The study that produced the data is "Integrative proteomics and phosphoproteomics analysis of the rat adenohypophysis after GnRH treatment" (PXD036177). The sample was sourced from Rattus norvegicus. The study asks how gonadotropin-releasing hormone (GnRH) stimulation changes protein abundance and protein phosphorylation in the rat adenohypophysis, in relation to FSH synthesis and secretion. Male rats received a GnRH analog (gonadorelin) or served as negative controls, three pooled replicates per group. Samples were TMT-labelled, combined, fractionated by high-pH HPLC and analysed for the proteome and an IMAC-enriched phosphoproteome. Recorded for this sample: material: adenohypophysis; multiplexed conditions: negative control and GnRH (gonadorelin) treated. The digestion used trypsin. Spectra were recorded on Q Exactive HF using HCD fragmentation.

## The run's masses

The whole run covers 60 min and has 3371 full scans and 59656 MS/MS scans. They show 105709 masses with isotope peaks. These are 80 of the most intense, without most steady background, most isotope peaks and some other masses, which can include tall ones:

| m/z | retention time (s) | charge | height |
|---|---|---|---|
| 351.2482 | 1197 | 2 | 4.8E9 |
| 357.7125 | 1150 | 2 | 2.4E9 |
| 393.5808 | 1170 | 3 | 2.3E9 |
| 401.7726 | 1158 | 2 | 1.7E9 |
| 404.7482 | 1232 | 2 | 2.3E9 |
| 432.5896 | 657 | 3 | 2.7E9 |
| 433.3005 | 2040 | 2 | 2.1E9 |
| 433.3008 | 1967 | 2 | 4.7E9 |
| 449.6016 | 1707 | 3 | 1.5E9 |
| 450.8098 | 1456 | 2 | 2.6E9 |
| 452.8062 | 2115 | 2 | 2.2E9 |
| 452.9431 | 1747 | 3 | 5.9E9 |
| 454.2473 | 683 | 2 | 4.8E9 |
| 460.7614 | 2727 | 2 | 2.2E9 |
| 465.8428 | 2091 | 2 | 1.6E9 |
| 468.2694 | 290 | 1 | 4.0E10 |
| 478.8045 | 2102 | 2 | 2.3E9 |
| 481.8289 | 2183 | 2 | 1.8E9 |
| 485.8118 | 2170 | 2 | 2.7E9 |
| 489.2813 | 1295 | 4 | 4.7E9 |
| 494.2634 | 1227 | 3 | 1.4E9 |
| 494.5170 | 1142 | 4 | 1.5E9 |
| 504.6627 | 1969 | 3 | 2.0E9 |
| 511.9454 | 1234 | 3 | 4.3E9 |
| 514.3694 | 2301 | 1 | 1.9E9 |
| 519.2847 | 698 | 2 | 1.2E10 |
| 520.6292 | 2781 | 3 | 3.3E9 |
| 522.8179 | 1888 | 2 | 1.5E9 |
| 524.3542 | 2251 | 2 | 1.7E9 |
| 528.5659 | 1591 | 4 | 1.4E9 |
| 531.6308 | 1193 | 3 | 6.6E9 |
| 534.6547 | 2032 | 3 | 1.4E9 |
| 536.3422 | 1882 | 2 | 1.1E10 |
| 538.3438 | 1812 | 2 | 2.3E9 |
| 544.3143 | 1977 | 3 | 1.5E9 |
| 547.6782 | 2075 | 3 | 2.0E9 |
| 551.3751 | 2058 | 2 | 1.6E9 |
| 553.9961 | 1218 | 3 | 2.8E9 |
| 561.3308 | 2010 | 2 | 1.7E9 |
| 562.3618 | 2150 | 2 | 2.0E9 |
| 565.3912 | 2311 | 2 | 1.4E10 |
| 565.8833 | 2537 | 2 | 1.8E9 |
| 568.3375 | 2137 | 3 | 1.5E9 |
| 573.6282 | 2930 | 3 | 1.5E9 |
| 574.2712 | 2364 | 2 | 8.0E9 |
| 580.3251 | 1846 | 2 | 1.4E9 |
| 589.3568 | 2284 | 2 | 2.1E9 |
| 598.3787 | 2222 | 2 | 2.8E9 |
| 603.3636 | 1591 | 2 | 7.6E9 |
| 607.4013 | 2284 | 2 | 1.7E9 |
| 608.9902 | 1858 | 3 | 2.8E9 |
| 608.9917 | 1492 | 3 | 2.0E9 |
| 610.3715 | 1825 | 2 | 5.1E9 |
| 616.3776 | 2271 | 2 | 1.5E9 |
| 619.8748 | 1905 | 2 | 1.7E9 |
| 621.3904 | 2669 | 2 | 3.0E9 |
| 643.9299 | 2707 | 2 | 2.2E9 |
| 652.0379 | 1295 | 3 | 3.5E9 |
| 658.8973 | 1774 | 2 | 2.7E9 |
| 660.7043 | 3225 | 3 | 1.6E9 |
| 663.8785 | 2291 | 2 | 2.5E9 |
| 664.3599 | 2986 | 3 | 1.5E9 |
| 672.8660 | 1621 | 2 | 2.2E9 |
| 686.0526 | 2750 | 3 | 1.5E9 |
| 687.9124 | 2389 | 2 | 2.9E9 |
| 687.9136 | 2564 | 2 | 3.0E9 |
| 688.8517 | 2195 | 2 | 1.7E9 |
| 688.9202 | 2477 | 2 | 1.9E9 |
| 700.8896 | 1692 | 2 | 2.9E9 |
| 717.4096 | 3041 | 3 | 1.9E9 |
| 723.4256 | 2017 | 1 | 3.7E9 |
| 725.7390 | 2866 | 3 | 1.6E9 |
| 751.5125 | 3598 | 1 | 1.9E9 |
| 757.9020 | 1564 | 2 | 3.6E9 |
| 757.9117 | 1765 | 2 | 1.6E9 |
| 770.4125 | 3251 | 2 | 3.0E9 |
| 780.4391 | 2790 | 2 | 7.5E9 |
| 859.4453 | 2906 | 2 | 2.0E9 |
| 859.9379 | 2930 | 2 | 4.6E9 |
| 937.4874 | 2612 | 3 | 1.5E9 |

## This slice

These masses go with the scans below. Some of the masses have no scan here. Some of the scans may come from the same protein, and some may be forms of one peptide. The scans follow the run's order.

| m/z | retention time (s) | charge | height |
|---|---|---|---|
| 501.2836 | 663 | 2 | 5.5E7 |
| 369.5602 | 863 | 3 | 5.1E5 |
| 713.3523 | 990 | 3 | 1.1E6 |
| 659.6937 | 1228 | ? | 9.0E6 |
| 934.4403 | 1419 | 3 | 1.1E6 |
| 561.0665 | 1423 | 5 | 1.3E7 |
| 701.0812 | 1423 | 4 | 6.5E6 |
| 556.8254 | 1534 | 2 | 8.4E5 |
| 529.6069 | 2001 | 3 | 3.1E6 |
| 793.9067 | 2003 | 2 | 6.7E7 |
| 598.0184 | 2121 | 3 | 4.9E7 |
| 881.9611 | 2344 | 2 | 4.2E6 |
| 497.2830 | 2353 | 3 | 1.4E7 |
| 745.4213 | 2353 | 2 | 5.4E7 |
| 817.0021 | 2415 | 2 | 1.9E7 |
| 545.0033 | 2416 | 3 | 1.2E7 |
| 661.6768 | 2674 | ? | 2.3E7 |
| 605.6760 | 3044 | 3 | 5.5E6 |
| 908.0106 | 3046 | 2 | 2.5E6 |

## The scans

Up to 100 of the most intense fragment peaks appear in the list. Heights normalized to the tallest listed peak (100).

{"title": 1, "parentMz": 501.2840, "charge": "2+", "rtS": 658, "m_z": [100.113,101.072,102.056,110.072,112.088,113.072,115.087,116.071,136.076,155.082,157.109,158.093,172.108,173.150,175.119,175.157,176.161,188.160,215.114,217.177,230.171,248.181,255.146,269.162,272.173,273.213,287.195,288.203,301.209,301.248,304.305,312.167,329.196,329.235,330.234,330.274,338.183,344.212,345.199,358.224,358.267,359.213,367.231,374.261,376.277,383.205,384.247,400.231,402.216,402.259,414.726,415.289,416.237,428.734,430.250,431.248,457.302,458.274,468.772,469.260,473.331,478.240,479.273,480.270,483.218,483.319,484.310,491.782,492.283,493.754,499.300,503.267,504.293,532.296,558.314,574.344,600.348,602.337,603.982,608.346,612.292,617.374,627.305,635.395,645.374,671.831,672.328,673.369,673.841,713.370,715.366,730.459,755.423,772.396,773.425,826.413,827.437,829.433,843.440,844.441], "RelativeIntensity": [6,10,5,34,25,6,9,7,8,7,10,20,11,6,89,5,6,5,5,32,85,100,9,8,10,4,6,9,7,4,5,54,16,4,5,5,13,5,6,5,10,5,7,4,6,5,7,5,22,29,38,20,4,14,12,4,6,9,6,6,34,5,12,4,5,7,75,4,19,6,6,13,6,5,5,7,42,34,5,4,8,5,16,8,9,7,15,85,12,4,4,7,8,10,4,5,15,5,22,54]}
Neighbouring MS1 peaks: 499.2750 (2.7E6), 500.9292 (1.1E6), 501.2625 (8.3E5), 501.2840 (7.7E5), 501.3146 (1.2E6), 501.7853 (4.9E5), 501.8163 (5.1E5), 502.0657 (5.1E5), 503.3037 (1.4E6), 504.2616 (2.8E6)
Proposed sequence: [TMT6plex]-GDTVAPGR (99%)
Source protein: Laminin subunit alpha-5 (Lama5, F1MAN8)
Peak identities: y1 at 175.119, y3 at 329.196, y4 at 400.231, y5 at 499.300, y6 at 600.348, y7 at 715.366, b1 at 287.195, b2 at 402.216, b3 at 503.267, b4 at 602.337, b5 at 673.369, b7 at 827.437, y1-H2O at 157.109, y1-NH3 at 158.093, y2-NH3 at 215.114, y3-NH3 at 312.167, y4-NH3 at 383.205, a4 at 574.344, a5 at 645.374, prec-H2O++ at 492.283, imm(R-NH3) at 112.088, cleaved tag at 230.171

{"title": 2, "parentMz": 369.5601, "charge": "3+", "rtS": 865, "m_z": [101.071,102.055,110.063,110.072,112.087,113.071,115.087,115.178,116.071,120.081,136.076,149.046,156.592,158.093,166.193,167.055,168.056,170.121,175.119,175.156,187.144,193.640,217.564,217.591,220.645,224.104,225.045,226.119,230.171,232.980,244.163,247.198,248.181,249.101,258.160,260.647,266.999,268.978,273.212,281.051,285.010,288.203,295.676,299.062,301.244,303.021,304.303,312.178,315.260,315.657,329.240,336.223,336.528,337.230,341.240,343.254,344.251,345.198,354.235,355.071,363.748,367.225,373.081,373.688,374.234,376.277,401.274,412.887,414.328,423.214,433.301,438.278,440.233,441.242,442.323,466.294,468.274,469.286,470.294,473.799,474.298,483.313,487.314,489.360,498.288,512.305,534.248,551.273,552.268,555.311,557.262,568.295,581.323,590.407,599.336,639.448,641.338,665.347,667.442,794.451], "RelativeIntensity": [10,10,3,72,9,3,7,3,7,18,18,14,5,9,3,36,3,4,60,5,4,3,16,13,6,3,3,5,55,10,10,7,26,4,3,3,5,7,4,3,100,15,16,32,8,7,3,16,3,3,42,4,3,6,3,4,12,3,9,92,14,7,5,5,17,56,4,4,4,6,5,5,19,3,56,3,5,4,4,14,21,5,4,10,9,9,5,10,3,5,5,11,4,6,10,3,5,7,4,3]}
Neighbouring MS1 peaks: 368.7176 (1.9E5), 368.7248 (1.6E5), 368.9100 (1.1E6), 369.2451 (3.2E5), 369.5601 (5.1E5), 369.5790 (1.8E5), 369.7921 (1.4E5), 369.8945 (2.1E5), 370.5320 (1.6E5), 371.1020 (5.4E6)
Proposed sequence: [TMT6plex]-VLPQQHR (99%)
Source protein: E3 ubiquitin-protein ligase NEDD4 (Nedd4, Q62940)
Peak identities: y1 at 175.119, y2 at 312.178, y2++ at 156.592, y3 at 440.233, y4 at 568.295, y5 at 665.347, b1 at 329.240, b2 at 442.323, b4 at 667.442, y1-NH3 at 158.093, y3-NH3 at 423.214, y4-NH3 at 551.273, a1 at 301.244, a2 at 414.328, imm(Q) at 101.071, imm(H) at 110.072, imm(R-NH3) at 112.087, cleaved tag at 230.171

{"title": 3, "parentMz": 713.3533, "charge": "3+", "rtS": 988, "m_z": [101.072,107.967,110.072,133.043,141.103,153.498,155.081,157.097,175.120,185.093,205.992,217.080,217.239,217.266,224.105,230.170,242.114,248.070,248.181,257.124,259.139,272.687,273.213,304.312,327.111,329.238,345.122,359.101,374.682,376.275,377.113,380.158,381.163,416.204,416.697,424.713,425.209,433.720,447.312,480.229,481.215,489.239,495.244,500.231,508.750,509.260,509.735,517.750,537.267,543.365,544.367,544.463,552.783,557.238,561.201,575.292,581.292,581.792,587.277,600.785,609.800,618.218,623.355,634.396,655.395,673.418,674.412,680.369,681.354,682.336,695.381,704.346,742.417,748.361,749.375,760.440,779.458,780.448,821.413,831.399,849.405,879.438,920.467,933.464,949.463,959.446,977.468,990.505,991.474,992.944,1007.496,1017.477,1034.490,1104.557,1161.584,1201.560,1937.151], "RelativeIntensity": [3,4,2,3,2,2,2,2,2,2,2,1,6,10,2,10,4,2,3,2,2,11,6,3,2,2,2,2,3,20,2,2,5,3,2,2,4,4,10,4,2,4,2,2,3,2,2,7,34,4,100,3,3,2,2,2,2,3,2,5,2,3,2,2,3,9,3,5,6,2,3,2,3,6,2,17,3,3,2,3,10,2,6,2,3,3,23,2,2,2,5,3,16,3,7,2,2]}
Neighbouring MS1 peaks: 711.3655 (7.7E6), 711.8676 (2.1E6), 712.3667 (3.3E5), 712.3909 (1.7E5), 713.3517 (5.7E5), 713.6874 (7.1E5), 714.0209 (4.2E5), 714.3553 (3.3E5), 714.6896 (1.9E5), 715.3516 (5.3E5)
Proposed sequence: [TMT6plex]-C[Trioxidation]RPNTQGPSC[Carbamidomethyl]SEPAK[TMT6plex] (90%)
Source protein: Laminin subunit alpha-5 (Lama5, F1MAN8)
Peak identities: y1 at 376.275, y2 at 447.312, y3 at 544.367, y3++ at 272.687, y4 at 673.418, y5 at 760.440, y6 at 920.467, y7 at 1007.496, y8 at 1104.557, y8++ at 552.783, y9 at 1161.584, y9++ at 581.292, y14++ at 879.438, b1 at 381.163, b2 at 537.267, b4 at 748.361, b4++ at 374.682, b5 at 849.405, b5++ at 425.209, b6 at 977.468, b6++ at 489.239, b7 at 1034.490, b7++ at 517.750, b9++ at 609.800, y4-H2O at 655.395, y5-H2O at 742.417, y7-H2O++ at 495.244, b5-H2O at 831.399, b5-H2O++ at 416.204, b5-NH3++ at 416.697, b6-H2O at 959.446, b6-H2O++ at 480.229, b7-NH3 at 1017.477, b7-H2O++ at 508.750, b9-NH3 at 1201.560, b9-H2O++ at 600.785, a5 at 821.413, internal-GP at 155.081, internal-PS-CO at 157.097, internal-PS at 185.093, internal-SE at 217.080, internal-GPS-H2O at 224.105, internal-GPS at 242.114, internal-SC[Carbamidomethyl] at 248.070, internal-PSC[Carbamidomethyl]-H2O at 327.111, internal-PSC[Carbamidomethyl] at 345.122, internal-C[Carbamidomethyl]SE-H2O at 359.101, internal-C[Carbamidomethyl]SE at 377.113, internal-PSC[Carbamidomethyl]SE at 561.201, imm(Q) at 101.072, imm(C(cam)) at 133.043, cleaved tag at 230.170, y9++ M+1 at 581.792

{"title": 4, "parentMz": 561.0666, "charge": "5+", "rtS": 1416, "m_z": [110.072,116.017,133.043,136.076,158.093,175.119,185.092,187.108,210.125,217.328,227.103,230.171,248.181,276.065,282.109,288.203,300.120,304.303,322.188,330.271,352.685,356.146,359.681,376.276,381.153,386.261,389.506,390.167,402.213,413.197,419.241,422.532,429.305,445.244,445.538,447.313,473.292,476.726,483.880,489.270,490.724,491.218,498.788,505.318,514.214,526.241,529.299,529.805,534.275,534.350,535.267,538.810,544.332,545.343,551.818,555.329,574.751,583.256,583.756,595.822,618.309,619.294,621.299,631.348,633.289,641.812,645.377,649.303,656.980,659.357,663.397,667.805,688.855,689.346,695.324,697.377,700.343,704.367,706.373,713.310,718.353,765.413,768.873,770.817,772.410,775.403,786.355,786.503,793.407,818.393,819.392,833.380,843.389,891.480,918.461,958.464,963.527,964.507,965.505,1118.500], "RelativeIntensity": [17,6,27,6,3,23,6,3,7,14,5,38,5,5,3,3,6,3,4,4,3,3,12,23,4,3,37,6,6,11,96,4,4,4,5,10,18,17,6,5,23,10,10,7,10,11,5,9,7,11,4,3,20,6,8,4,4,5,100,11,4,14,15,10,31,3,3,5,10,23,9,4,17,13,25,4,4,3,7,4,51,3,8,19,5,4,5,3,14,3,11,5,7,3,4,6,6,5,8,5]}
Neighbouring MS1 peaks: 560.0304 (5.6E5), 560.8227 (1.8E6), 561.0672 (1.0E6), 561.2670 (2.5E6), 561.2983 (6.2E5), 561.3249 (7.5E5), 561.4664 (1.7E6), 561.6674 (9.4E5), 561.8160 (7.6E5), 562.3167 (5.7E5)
Proposed sequence: [TMT6plex]-C[Carbamidomethyl]VC[Carbamidomethyl]HGHADVC[Carbamidomethyl]DAK[TMT6plex]DPSDPFR (99%)
Source protein: Laminin subunit alpha-5 (Lama5, F1MAN8)
Peak identities: y1 at 175.119, y2 at 322.188, y3 at 419.241, y3++ at 210.125, y5 at 621.299, y6 at 718.353, y6++ at 359.681, y7 at 833.380, y8++ at 595.822, y9++ at 631.348, y10++ at 688.855, y11++ at 768.873, b2 at 489.270, b3 at 649.303, b4 at 786.355, b5 at 843.389, b6++ at 490.724, b7++ at 526.241, b8++ at 583.756, b8+++ at 389.506, b9++ at 633.289, b9+++ at 422.532, b10++ at 713.310, b11++ at 770.817, b11+++ at 514.214, b13+++ at 656.980, b14+++ at 695.324, y1-NH3 at 158.093, y3-NH3 at 402.213, y6-H2O at 700.343, b8-H2O++ at 574.751, internal-PS at 185.092, internal-C[Carbamidomethyl]D at 276.065, internal-DPS-H2O at 282.109, internal-DPS at 300.120, internal-GHAD at 381.153, internal-AK[TMT6plex] at 429.305, internal-K[TMT6plex]D at 473.292, internal-DAK[TMT6plex] at 544.332, internal-DAK[TMT6plex]D at 659.357, imm(H) at 110.072, imm(C(cam)) at 133.043, cleaved tag at 230.171

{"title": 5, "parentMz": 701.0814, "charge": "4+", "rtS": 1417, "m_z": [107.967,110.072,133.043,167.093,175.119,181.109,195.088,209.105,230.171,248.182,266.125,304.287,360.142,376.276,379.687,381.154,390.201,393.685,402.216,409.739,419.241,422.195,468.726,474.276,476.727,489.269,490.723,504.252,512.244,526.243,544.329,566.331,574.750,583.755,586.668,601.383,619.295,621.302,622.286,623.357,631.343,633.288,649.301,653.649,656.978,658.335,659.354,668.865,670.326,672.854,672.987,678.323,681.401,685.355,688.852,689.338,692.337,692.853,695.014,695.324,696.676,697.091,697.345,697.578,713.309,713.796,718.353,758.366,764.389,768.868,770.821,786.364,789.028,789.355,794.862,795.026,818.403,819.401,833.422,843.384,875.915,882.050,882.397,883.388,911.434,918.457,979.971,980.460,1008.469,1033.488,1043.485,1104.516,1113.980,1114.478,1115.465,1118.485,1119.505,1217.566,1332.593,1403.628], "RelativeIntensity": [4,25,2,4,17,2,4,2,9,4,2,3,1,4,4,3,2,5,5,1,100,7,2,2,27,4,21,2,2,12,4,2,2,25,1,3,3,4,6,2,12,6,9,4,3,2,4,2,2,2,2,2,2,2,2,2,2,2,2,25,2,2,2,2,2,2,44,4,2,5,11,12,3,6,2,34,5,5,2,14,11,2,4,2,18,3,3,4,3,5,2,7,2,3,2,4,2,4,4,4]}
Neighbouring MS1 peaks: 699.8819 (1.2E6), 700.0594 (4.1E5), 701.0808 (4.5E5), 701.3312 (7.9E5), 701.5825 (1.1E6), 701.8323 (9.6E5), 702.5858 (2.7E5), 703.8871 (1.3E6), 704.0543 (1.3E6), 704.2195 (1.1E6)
Same neutral mass as scan 4, at another charge and at about the same time. Recurring here: scan 4's b14+++, y1, y3, y5, y6, y9++, y10++ and y11++.
Proposed sequence: [TMT6plex]-C[Carbamidomethyl]VC[Carbamidomethyl]HGHADVC[Carbamidomethyl]DAK[TMT6plex]DPSDPFR (99%)
Source protein: Laminin subunit alpha-5 (Lama5, F1MAN8)
Peak identities: y1 at 175.119, y3 at 419.241, y5 at 621.302, y6 at 718.353, y9++ at 631.343, y10++ at 688.852, y11++ at 768.868, y12++ at 818.403, y13++ at 875.915, y14++ at 911.434, y15++ at 979.971, y15+++ at 653.649, y16++ at 1008.469, b1 at 390.201, b2 at 489.269, b3 at 649.301, b4 at 786.364, b4++ at 393.685, b5 at 843.384, b5++ at 422.195, b6++ at 490.723, b7++ at 526.243, b8++ at 583.755, b9++ at 633.288, b10++ at 713.309, b11++ at 770.821, b13+++ at 656.978, b14+++ at 695.324, b17+++ at 795.026, y3-NH3 at 402.216, b8-H2O++ at 574.750, b14-H2O++ at 1033.488, a4 at 758.366, internal-HG-CO at 167.093, internal-HA-CO at 181.109, internal-HG at 195.088, internal-HA at 209.105, internal-GHA at 266.125, internal-GHAD at 381.154, internal-DAK[TMT6plex] at 544.329, internal-DAK[TMT6plex]D at 659.354, imm(H) at 110.072, imm(C(cam)) at 133.043, cleaved tag at 230.171

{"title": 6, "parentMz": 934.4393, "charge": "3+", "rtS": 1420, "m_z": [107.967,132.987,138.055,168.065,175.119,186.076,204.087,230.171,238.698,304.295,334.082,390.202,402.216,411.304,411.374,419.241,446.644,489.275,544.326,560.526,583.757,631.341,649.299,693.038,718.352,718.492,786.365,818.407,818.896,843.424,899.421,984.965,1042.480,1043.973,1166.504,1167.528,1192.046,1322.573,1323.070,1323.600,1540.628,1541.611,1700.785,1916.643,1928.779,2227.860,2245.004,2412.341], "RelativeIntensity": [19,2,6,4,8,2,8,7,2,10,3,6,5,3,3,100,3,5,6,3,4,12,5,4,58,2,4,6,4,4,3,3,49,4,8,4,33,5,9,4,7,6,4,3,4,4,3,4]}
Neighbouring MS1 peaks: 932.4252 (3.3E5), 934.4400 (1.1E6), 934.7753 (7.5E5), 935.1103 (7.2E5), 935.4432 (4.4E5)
The same neutral mass as scan 5, in a different charge state and at about the same time. Shared peaks include scan 5's b3, b4, b8++, y1, y3, y6, y9++ and y12++.
Proposed sequence: [TMT6plex]-C[Carbamidomethyl]VC[Carbamidomethyl]HGHADVC[Carbamidomethyl]DAK[TMT6plex]DPSDPFR (99%)
Source protein: Laminin subunit alpha-5 (Lama5, F1MAN8)
Peak identities: y1 at 175.119, y3 at 419.241, y6 at 718.352, y9++ at 631.341, y12++ at 818.407, b1 at 390.202, b3 at 649.299, b4 at 786.365, b8 at 1166.504, b8++ at 583.757, b11 at 1540.628, b13++ at 984.965, b14++ at 1042.480, b17++ at 1192.046, y3-NH3 at 402.216, internal-DAK[TMT6plex] at 544.326, cleaved tag at 230.171

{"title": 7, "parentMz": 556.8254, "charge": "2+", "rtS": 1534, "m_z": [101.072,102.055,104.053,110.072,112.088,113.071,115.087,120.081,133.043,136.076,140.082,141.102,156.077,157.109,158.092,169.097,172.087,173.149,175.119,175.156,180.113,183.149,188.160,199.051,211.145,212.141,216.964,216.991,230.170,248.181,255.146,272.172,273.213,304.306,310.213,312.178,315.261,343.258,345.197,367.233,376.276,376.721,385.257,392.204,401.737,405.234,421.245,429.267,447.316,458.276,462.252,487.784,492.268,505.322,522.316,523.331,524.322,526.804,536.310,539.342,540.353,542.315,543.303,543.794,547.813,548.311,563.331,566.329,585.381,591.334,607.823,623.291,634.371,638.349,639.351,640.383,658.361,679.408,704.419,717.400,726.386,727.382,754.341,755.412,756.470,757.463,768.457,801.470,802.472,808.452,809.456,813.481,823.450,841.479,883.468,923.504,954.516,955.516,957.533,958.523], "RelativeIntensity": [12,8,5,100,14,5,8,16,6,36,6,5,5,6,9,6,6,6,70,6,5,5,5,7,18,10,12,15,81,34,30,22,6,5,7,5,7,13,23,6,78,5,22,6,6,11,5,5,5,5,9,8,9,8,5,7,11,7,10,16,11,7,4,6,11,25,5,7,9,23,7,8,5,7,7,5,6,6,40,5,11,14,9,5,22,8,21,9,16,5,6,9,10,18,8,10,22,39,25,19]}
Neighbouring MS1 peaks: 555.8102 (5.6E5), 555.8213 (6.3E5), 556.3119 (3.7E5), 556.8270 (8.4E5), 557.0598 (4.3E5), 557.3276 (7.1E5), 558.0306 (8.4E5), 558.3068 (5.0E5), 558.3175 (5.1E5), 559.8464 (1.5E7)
Proposed sequence: [TMT6plex]-DFVLHPR (98%)
Source protein: E3 ubiquitin-protein ligase NEDD4 (Nedd4, Q62940)
Peak identities: y1 at 175.119, y2 at 272.172, y4 at 522.316, y6 at 768.457, b1 at 345.197, b2 at 492.268, b3 at 591.334, b4 at 704.419, b5 at 841.479, b5++ at 421.245, y1-H2O at 157.109, y1-NH3 at 158.092, y2-NH3 at 255.146, y3-NH3 at 392.204, a5 at 813.481, prec-NH3++ at 548.311, imm(H) at 110.072, imm(R-NH3) at 112.088, imm(F) at 120.081, cleaved tag at 230.170

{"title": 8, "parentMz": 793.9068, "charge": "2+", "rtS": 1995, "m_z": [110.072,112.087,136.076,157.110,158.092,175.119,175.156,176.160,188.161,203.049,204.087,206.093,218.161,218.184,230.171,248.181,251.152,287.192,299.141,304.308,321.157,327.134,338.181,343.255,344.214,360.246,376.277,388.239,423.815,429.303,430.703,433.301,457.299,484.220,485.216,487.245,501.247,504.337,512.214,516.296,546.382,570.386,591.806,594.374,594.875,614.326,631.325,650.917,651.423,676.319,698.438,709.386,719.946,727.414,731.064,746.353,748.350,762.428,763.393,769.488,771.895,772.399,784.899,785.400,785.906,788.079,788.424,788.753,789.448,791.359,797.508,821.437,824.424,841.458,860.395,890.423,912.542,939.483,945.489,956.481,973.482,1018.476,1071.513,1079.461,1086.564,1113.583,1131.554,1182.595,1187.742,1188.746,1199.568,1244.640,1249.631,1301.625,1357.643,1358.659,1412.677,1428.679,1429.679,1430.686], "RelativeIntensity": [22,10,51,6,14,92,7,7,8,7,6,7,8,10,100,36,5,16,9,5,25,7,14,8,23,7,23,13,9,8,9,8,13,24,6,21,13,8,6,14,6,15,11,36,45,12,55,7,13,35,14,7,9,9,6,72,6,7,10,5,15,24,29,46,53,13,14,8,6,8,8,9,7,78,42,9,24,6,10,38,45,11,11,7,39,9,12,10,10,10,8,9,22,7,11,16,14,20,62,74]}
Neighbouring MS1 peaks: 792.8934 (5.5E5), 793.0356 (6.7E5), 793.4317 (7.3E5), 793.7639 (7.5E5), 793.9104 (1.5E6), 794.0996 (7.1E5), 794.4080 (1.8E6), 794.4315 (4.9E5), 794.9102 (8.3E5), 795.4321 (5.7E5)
Proposed sequence: [TMT6plex]-GTQDDNLLYYR (99%)
Source protein: Laminin subunit alpha-5 (Lama5, F1MAN8)
Peak identities: y1 at 175.119, y2 at 338.181, y3 at 501.247, y4 at 614.326, y5 at 727.414, y6 at 841.458, y7 at 956.481, y8 at 1071.513, y9 at 1199.568, b1 at 287.192, b2 at 388.239, b3 at 516.296, b4 at 631.325, b5 at 746.353, b6 at 860.395, b7 at 973.482, b8 at 1086.564, b9 at 1249.631, b10 at 1412.677, y1-H2O at 157.110, y1-NH3 at 158.092, y2-NH3 at 321.157, y3-NH3 at 484.220, y6-NH3 at 824.424, a2 at 360.246, a7 at 945.489, prec-H2O++ at 784.899, prec-NH3++ at 785.400, internal-YY-CO at 299.141, internal-YY at 327.134, imm(R-NH3) at 112.087, imm(Y) at 136.076, cleaved tag at 230.171, prec-NH3++ M+1 at 785.906
Likely co-fragmented peptide: [TMT6plex]-NLLQVDQNC[Carbamidomethyl]VR [z=2] - b2 at 457.299, b3 at 570.386, y5 at 676.319, b4 at 698.438, b5 at 797.508, b6 at 912.542, y8 at 1018.476, y9 at 1131.554, y10 at 1244.640

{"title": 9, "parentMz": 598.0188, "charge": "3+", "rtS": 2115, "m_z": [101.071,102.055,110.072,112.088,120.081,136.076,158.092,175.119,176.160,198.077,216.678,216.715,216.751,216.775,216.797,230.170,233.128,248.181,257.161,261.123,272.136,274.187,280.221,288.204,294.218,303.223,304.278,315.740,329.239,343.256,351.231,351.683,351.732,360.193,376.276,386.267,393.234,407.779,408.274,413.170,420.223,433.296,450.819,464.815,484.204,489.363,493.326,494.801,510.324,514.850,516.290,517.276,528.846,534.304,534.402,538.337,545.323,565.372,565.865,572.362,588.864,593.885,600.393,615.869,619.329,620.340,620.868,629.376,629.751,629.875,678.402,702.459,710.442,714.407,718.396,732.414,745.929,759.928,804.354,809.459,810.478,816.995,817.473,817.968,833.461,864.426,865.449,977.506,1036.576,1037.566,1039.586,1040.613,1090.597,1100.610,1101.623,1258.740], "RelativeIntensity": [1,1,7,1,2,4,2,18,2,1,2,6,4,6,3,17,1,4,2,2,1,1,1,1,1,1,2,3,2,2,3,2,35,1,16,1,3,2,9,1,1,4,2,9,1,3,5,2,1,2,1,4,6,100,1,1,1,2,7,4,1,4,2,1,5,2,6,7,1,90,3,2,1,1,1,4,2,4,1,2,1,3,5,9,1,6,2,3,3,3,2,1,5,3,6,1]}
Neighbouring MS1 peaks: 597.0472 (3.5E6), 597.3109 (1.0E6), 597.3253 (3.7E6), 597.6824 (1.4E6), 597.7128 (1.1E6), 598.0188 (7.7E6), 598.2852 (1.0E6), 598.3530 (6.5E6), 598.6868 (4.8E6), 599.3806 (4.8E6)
Proposed sequence: [TMT6plex]-K[TMT6plex]DILGASDPYVR (99%)
Source protein: E3 ubiquitin-protein ligase NEDD4 (Nedd4, Q62940)
Peak identities: y1 at 175.119, y2 at 274.187, y4 at 534.304, y8 at 864.426, y9 at 977.506, y10 at 1090.597, b1++ at 294.218, b2 at 702.459, b2++ at 351.732, b3++ at 408.274, b4++ at 464.815, b5++ at 493.326, b6++ at 528.846, b7++ at 572.362, b8 at 1258.740, b8++ at 629.875, b9++ at 678.402, b10++ at 759.928, y1-NH3 at 158.092, y2-NH3 at 257.161, y3-NH3 at 420.223, y4-H2O at 516.290, y4-NH3 at 517.276, b8-H2O++ at 620.868, internal-PY-CO at 233.128, internal-PY at 261.123, internal-PYV at 360.193, imm(R-NH3) at 112.088, imm(Y) at 136.076, cleaved tag at 230.170

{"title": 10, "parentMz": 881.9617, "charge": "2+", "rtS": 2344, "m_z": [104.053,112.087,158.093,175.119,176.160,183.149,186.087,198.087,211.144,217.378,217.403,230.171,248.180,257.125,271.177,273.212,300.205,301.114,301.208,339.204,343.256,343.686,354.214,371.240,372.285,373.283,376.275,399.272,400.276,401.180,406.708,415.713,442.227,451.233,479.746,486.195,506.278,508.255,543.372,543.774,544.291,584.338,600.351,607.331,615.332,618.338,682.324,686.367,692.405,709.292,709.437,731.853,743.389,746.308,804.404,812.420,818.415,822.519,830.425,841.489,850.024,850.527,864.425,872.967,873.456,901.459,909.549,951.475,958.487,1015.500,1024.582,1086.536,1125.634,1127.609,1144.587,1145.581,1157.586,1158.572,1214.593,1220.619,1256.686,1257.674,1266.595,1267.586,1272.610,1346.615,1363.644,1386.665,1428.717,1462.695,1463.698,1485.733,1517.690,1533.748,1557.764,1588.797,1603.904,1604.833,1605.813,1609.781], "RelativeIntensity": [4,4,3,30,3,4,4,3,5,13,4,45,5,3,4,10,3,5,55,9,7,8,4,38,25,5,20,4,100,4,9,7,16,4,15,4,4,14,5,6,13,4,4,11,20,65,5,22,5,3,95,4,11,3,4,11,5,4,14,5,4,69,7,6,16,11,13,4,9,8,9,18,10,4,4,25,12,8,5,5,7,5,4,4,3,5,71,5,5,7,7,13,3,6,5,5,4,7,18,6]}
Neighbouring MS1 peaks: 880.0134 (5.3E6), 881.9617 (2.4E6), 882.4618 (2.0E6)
Proposed sequence: [TMT6plex]-AVPSNNFADGC[Carbamidomethyl]ILR (99%)
Source protein: Laminin subunit alpha-5 (Lama5, F1MAN8)
Peak identities: y1 at 175.119, y5 at 618.338, y7 at 804.404, y8 at 951.475, y11 at 1266.595, y12 at 1363.644, y12++ at 682.324, y13 at 1462.695, y13++ at 731.853, b1 at 301.208, b2 at 400.276, b9 at 1145.581, b13 at 1588.797, y1-NH3 at 158.093, y2-NH3 at 271.177, y4-NH3 at 544.291, y12-NH3 at 1346.615, a1 at 273.212, a2 at 372.285, prec-H2O++ at 872.967, prec-NH3++ at 873.456, imm(R-NH3) at 112.087, cleaved tag at 230.171, y13 M+1 at 1463.698

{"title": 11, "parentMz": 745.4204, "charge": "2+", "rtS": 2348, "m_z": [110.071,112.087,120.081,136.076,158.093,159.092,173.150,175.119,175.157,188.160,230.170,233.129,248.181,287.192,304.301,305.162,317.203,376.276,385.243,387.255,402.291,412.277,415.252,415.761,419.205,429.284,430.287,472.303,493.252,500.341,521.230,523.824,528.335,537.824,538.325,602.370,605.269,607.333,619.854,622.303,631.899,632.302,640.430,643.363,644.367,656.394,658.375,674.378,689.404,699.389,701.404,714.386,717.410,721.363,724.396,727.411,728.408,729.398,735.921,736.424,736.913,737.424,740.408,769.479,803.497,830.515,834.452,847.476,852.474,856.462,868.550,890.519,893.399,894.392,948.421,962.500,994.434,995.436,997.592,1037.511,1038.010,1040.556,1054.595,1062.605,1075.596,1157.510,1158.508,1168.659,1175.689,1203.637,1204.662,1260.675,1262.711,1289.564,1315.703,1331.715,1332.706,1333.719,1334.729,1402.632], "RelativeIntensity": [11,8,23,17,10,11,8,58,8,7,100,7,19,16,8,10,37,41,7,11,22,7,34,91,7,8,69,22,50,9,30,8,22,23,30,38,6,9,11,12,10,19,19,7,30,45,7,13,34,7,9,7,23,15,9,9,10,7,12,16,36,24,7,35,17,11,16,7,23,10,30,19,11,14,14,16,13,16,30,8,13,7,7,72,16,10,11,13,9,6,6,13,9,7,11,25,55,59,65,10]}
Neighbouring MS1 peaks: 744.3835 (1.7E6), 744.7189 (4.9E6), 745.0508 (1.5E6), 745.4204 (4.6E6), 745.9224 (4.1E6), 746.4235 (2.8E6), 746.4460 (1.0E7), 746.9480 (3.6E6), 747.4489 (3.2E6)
Proposed sequence: [TMT6plex]-GQLQLVEGNFR (99%)
Source protein: Laminin subunit alpha-5 (Lama5, F1MAN8)
Peak identities: y1 at 175.119, y4 at 493.252, y5 at 622.303, y6 at 721.363, y7 at 834.452, y8 at 962.500, y9 at 1075.596, y10 at 1203.637, b1 at 287.192, b2 at 415.252, b3 at 528.335, b4 at 656.394, b5 at 769.479, b6 at 868.550, b7 at 997.592, b8 at 1054.595, b9 at 1168.659, b10 at 1315.703, y1-NH3 at 158.093, y2-NH3 at 305.162, y3-NH3 at 419.205, y5-NH3 at 605.269, a2 at 387.255, a3 at 500.341, prec-H2O++ at 736.424, prec-NH3++ at 736.913, imm(R-NH3) at 112.087, imm(F) at 120.081, cleaved tag at 230.170

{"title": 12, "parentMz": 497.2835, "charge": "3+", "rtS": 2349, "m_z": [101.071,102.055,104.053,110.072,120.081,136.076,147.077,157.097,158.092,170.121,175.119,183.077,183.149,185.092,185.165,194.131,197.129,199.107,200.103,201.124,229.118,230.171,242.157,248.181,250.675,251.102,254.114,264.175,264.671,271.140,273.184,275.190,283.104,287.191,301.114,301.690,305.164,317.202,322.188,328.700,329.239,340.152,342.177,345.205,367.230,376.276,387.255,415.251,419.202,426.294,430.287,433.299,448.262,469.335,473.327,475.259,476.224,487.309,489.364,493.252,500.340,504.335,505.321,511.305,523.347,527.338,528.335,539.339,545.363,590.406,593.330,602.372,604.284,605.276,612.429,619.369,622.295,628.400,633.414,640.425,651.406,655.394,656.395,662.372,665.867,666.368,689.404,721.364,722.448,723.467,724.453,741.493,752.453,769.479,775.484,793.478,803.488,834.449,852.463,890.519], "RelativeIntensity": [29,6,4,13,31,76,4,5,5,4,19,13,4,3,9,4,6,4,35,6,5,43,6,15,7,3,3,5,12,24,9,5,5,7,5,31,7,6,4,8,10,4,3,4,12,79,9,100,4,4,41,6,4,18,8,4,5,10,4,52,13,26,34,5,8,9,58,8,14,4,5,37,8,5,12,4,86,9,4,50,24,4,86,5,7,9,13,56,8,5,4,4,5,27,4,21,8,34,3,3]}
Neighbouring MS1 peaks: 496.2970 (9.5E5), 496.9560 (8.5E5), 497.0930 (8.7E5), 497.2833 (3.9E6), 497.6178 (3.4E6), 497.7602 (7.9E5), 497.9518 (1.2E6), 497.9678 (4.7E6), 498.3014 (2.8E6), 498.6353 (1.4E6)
The same neutral mass as scan 11, in a different charge state and at about the same time. The peaks in common include scan 11's b3, b4, b5, y1, y4, y5, y6 and y7.
Proposed sequence: [TMT6plex]-GQLQLVEGNFR (99%)
Source protein: Laminin subunit alpha-5 (Lama5, F1MAN8)
Peak identities: y1 at 175.119, y2 at 322.188, y4 at 493.252, y5 at 622.295, y6 at 721.364, y7 at 834.449, b1 at 287.191, b2 at 415.251, b3 at 528.335, b4 at 656.395, b5 at 769.479, y1-NH3 at 158.092, y2-NH3 at 305.164, y3-NH3 at 419.202, y4-NH3 at 476.224, y5-H2O at 604.284, b3-NH3 at 511.305, b5-NH3 at 752.453, a2 at 387.255, a3 at 500.340, a4 at 628.400, internal-EGN-H2O at 283.104, internal-EGN at 301.114, imm(Q) at 101.071, imm(E) at 102.055, imm(F) at 120.081, cleaved tag at 230.171
Likely co-fragmented peptide: [TMT6plex]-SLPIYSPEK[TMT6plex] [z=3] - y1 at 376.276, b2 at 430.287, y2 at 505.321, b3 at 527.338, y3 at 602.372, b4 at 640.425, y4 at 689.404, b5 at 803.488, y5 at 852.463, b6 at 890.519

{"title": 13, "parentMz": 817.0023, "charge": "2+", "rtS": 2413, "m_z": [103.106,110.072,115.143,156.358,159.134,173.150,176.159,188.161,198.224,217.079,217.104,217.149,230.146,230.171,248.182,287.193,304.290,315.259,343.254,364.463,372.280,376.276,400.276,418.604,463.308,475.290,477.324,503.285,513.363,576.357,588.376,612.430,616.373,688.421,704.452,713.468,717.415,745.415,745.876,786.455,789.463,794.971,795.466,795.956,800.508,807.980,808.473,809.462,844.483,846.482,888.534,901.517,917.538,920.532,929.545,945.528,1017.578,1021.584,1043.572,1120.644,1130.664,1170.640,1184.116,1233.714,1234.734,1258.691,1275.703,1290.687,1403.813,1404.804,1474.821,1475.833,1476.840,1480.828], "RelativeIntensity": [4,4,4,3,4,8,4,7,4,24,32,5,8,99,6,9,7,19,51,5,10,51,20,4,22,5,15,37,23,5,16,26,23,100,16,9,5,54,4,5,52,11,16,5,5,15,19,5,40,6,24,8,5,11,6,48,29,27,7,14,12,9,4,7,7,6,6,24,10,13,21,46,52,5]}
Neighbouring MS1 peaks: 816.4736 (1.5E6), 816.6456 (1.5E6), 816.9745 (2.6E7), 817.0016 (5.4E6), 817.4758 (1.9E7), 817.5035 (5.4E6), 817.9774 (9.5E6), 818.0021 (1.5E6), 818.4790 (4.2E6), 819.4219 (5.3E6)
Proposed sequence: [TMT6plex]-GILVTSEGGITK[TMT6plex] (99%)
Source protein: Enoyl-CoA delta isomerase 2 (Eci2, Q5XIC0)
Peak identities: y1 at 376.276, y2 at 477.324, y5 at 704.452, y7 at 920.532, y8 at 1021.584, y9 at 1120.644, y10 at 1233.714, b1 at 287.193, b2 at 400.276, b3 at 513.363, b4 at 612.430, b5 at 713.468, b6 at 800.508, b7 at 929.545, a2 at 372.280, cleaved tag at 230.171
Likely co-fragmented peptide: [TMT6plex]-LC[Carbamidomethyl]IEVTPQSK[TMT6plex] [z=2] - y2 at 463.308, b2 at 503.285, b3 at 616.373, y4 at 688.421, b4 at 745.415, y5 at 789.463, b5 at 844.483, y6 at 888.534, b6 at 945.528, y7 at 1017.578, y8 at 1130.664, b8 at 1170.640, y9 at 1290.687

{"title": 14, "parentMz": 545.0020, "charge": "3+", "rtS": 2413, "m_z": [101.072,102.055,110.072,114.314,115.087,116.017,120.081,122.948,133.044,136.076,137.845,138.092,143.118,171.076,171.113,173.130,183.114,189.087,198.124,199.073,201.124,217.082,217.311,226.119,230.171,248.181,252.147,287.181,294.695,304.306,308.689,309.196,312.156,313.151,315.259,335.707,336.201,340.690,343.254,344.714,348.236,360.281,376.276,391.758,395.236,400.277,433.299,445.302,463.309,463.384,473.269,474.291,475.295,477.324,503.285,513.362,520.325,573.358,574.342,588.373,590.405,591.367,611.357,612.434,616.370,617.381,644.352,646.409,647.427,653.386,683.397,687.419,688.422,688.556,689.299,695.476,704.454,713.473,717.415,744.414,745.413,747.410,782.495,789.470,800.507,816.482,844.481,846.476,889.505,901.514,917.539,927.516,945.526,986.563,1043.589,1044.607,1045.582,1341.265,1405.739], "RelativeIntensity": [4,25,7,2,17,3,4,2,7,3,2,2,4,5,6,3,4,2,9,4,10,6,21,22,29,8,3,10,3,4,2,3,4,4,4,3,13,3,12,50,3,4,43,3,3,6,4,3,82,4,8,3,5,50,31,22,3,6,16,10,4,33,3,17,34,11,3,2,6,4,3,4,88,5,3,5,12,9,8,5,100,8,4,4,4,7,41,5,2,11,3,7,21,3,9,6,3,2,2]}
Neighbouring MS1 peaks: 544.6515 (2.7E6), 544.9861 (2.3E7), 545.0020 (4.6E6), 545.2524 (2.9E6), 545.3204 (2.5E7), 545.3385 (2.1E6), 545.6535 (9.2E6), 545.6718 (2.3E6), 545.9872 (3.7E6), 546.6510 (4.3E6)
The same neutral mass as scan 13, in a different charge state and at about the same time. Shared peaks include that scan's b2, b3, b4, b5, b6, y1, y2 and y5.
Proposed sequence: [TMT6plex]-GILVTSEGGITK[TMT6plex] (98%)
Source protein: Enoyl-CoA delta isomerase 2 (Eci2, Q5XIC0)
Peak identities: y1 at 376.276, y2 at 477.324, y3 at 590.405, y4 at 647.427, y5 at 704.454, b2 at 400.277, b3 at 513.362, b4 at 612.434, b5 at 713.473, b6 at 800.507, b8 at 986.563, b9 at 1043.589, y5-NH3 at 687.419, y6-NH3 at 816.482, b5-H2O at 695.476, b6-H2O at 782.495, imm(E) at 102.055, cleaved tag at 230.171
Likely co-fragmented peptide: [TMT6plex]-LC[Carbamidomethyl]IEVTPQSK[TMT6plex] [z=3] - y2 at 463.309, b2 at 503.285, y3 at 591.367, b3 at 616.370, y4 at 688.422, b4 at 745.413, y5 at 789.470, b5 at 844.481, b6 at 945.526

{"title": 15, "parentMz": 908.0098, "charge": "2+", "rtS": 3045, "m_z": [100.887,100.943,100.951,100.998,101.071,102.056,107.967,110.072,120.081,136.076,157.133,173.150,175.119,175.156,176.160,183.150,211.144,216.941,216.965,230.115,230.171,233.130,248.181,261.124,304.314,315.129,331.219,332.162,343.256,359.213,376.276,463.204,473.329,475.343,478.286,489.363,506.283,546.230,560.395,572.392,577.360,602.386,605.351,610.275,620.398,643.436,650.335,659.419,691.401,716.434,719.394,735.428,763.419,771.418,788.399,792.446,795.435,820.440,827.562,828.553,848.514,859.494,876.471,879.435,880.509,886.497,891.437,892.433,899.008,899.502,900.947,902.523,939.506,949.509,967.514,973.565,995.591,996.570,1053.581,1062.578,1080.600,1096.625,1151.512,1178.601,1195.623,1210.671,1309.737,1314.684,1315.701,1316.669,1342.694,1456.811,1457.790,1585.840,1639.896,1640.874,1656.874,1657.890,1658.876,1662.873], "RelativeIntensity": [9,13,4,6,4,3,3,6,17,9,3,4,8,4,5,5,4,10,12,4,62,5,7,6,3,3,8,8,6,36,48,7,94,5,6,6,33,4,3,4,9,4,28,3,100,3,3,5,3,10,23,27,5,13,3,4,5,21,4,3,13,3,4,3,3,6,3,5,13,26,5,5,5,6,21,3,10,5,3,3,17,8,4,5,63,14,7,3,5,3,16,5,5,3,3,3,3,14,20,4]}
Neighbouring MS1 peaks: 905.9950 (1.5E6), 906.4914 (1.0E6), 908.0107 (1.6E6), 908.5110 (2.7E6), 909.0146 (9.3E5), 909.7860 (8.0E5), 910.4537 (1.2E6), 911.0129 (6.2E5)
Proposed sequence: [TMT6plex]-EFVNTFIDFPK[TMT6plex] (99%)
Source protein: Enoyl-CoA delta isomerase 2 (Eci2, Q5XIC0)
Peak identities: y1 at 376.276, y2 at 473.329, y3 at 620.398, y4 at 735.428, y5 at 848.514, y6 at 995.591, y7 at 1096.625, y8 at 1210.671, y9 at 1309.737, y10 at 1456.811, b1 at 359.213, b2 at 506.283, b3 at 605.351, b4 at 719.394, b5 at 820.440, b6 at 967.514, b7 at 1080.600, b8 at 1195.623, b9 at 1342.694, y3-H2O at 602.386, b6-H2O at 949.509, b7-H2O at 1062.578, b8-NH3 at 1178.601, a1 at 331.219, a2 at 478.286, a3 at 577.360, a4 at 691.401, a5 at 792.446, prec-H2O++ at 899.008, prec-NH3++ at 899.502, imm(E) at 102.056, imm(F) at 120.081, cleaved tag at 230.171

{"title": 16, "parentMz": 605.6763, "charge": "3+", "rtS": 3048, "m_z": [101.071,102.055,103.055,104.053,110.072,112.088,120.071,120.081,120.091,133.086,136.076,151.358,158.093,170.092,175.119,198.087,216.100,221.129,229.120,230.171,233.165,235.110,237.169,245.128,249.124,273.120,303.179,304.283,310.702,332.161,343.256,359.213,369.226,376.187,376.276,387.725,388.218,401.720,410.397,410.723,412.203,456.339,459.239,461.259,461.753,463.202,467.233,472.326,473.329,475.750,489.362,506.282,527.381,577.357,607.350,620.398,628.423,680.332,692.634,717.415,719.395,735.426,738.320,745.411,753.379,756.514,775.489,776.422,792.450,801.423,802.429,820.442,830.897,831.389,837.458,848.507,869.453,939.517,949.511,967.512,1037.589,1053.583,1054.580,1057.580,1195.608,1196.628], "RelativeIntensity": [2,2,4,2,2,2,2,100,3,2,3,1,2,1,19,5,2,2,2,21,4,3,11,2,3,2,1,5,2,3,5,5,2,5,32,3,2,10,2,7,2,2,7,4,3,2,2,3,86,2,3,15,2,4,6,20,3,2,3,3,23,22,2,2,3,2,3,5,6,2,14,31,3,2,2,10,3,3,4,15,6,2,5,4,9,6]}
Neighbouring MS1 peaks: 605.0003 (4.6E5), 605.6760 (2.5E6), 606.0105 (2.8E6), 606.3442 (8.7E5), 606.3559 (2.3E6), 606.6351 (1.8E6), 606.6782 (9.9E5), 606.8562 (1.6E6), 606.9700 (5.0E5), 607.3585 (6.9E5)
The same neutral mass as scan 15, in a different charge state and at about the same time. Recurring here: that scan's b4, b5, b6, y1, y2, y3, y4 and y5.
Proposed sequence: [TMT6plex]-EFVNTFIDFPK[TMT6plex] (99%)
Source protein: Enoyl-CoA delta isomerase 2 (Eci2, Q5XIC0)
Peak identities: y1 at 376.276, y2 at 473.329, y2++ at 237.169, y3 at 620.398, y3++ at 310.702, y4 at 735.426, y5 at 848.507, b1 at 359.213, b2 at 506.282, b4 at 719.395, b5 at 820.442, b6 at 967.512, y4-H2O at 717.415, b5-H2O at 802.429, a3 at 577.357, a5 at 792.450, a6 at 939.517, internal-NT-H2O at 198.087, internal-NT at 216.100, internal-TF-CO at 221.129, internal-ID at 229.120, internal-FP at 245.128, internal-TF at 249.124, internal-FID at 376.187, imm(E) at 102.055, imm(F) at 120.081, cleaved tag at 230.171

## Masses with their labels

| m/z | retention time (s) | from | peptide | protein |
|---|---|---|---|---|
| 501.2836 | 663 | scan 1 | [TMT6plex]-GDTVAPGR | Lama5 |
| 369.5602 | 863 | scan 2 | [TMT6plex]-VLPQQHR | Nedd4 |
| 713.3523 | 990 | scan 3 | [TMT6plex]-C[Trioxidation]RPNTQGPSC[Carbamidomethyl]SEPAK[TMT6plex] | Lama5 |
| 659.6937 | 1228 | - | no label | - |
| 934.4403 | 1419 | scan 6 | [TMT6plex]-C[Carbamidomethyl]VC[Carbamidomethyl]HGHADVC[Carbamidomethyl]DAK[TMT6plex]DPSDPFR | Lama5 |
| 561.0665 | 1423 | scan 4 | [TMT6plex]-C[Carbamidomethyl]VC[Carbamidomethyl]HGHADVC[Carbamidomethyl]DAK[TMT6plex]DPSDPFR | Lama5 |
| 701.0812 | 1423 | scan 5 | [TMT6plex]-C[Carbamidomethyl]VC[Carbamidomethyl]HGHADVC[Carbamidomethyl]DAK[TMT6plex]DPSDPFR | Lama5 |
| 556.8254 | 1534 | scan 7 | [TMT6plex]-DFVLHPR | Nedd4 |
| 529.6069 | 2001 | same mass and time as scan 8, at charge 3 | [TMT6plex]-GTQDDNLLYYR | Lama5 |
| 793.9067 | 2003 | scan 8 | [TMT6plex]-GTQDDNLLYYR | Lama5 |
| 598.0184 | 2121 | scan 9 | [TMT6plex]-K[TMT6plex]DILGASDPYVR | Nedd4 |
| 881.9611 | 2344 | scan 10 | [TMT6plex]-AVPSNNFADGC[Carbamidomethyl]ILR | Lama5 |
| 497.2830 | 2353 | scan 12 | [TMT6plex]-GQLQLVEGNFR | Lama5 |
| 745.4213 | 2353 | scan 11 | [TMT6plex]-GQLQLVEGNFR | Lama5 |
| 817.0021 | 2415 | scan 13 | [TMT6plex]-GILVTSEGGITK[TMT6plex] | Eci2 |
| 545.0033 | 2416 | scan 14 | [TMT6plex]-GILVTSEGGITK[TMT6plex] | Eci2 |
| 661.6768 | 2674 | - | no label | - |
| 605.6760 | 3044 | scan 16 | [TMT6plex]-EFVNTFIDFPK[TMT6plex] | Eci2 |
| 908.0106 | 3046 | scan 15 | [TMT6plex]-EFVNTFIDFPK[TMT6plex] | Eci2 |

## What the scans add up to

- Scans 1, 3, 4, 5, 6, 8, 10, 11 and 12: 6 peptides of Laminin subunit alpha-5 (Lama5, F1MAN8). These scans cover residues 304-323, 854-868, 1760-1770, 1919-1932, 2856-2863 and 3155-3165 of its 3713 residues.
- Scans 2, 7 and 9: 3 peptides of E3 ubiquitin-protein ligase NEDD4 (Nedd4, Q62940). These scans cover residues 90-101, 136-142 and 184-190 of its 887 residues.
- Scans 13, 14, 15 and 16: 2 peptides of Enoyl-CoA delta isomerase 2 (Eci2, Q5XIC0). These scans cover residues 139-150 and 223-233 of its 391 residues.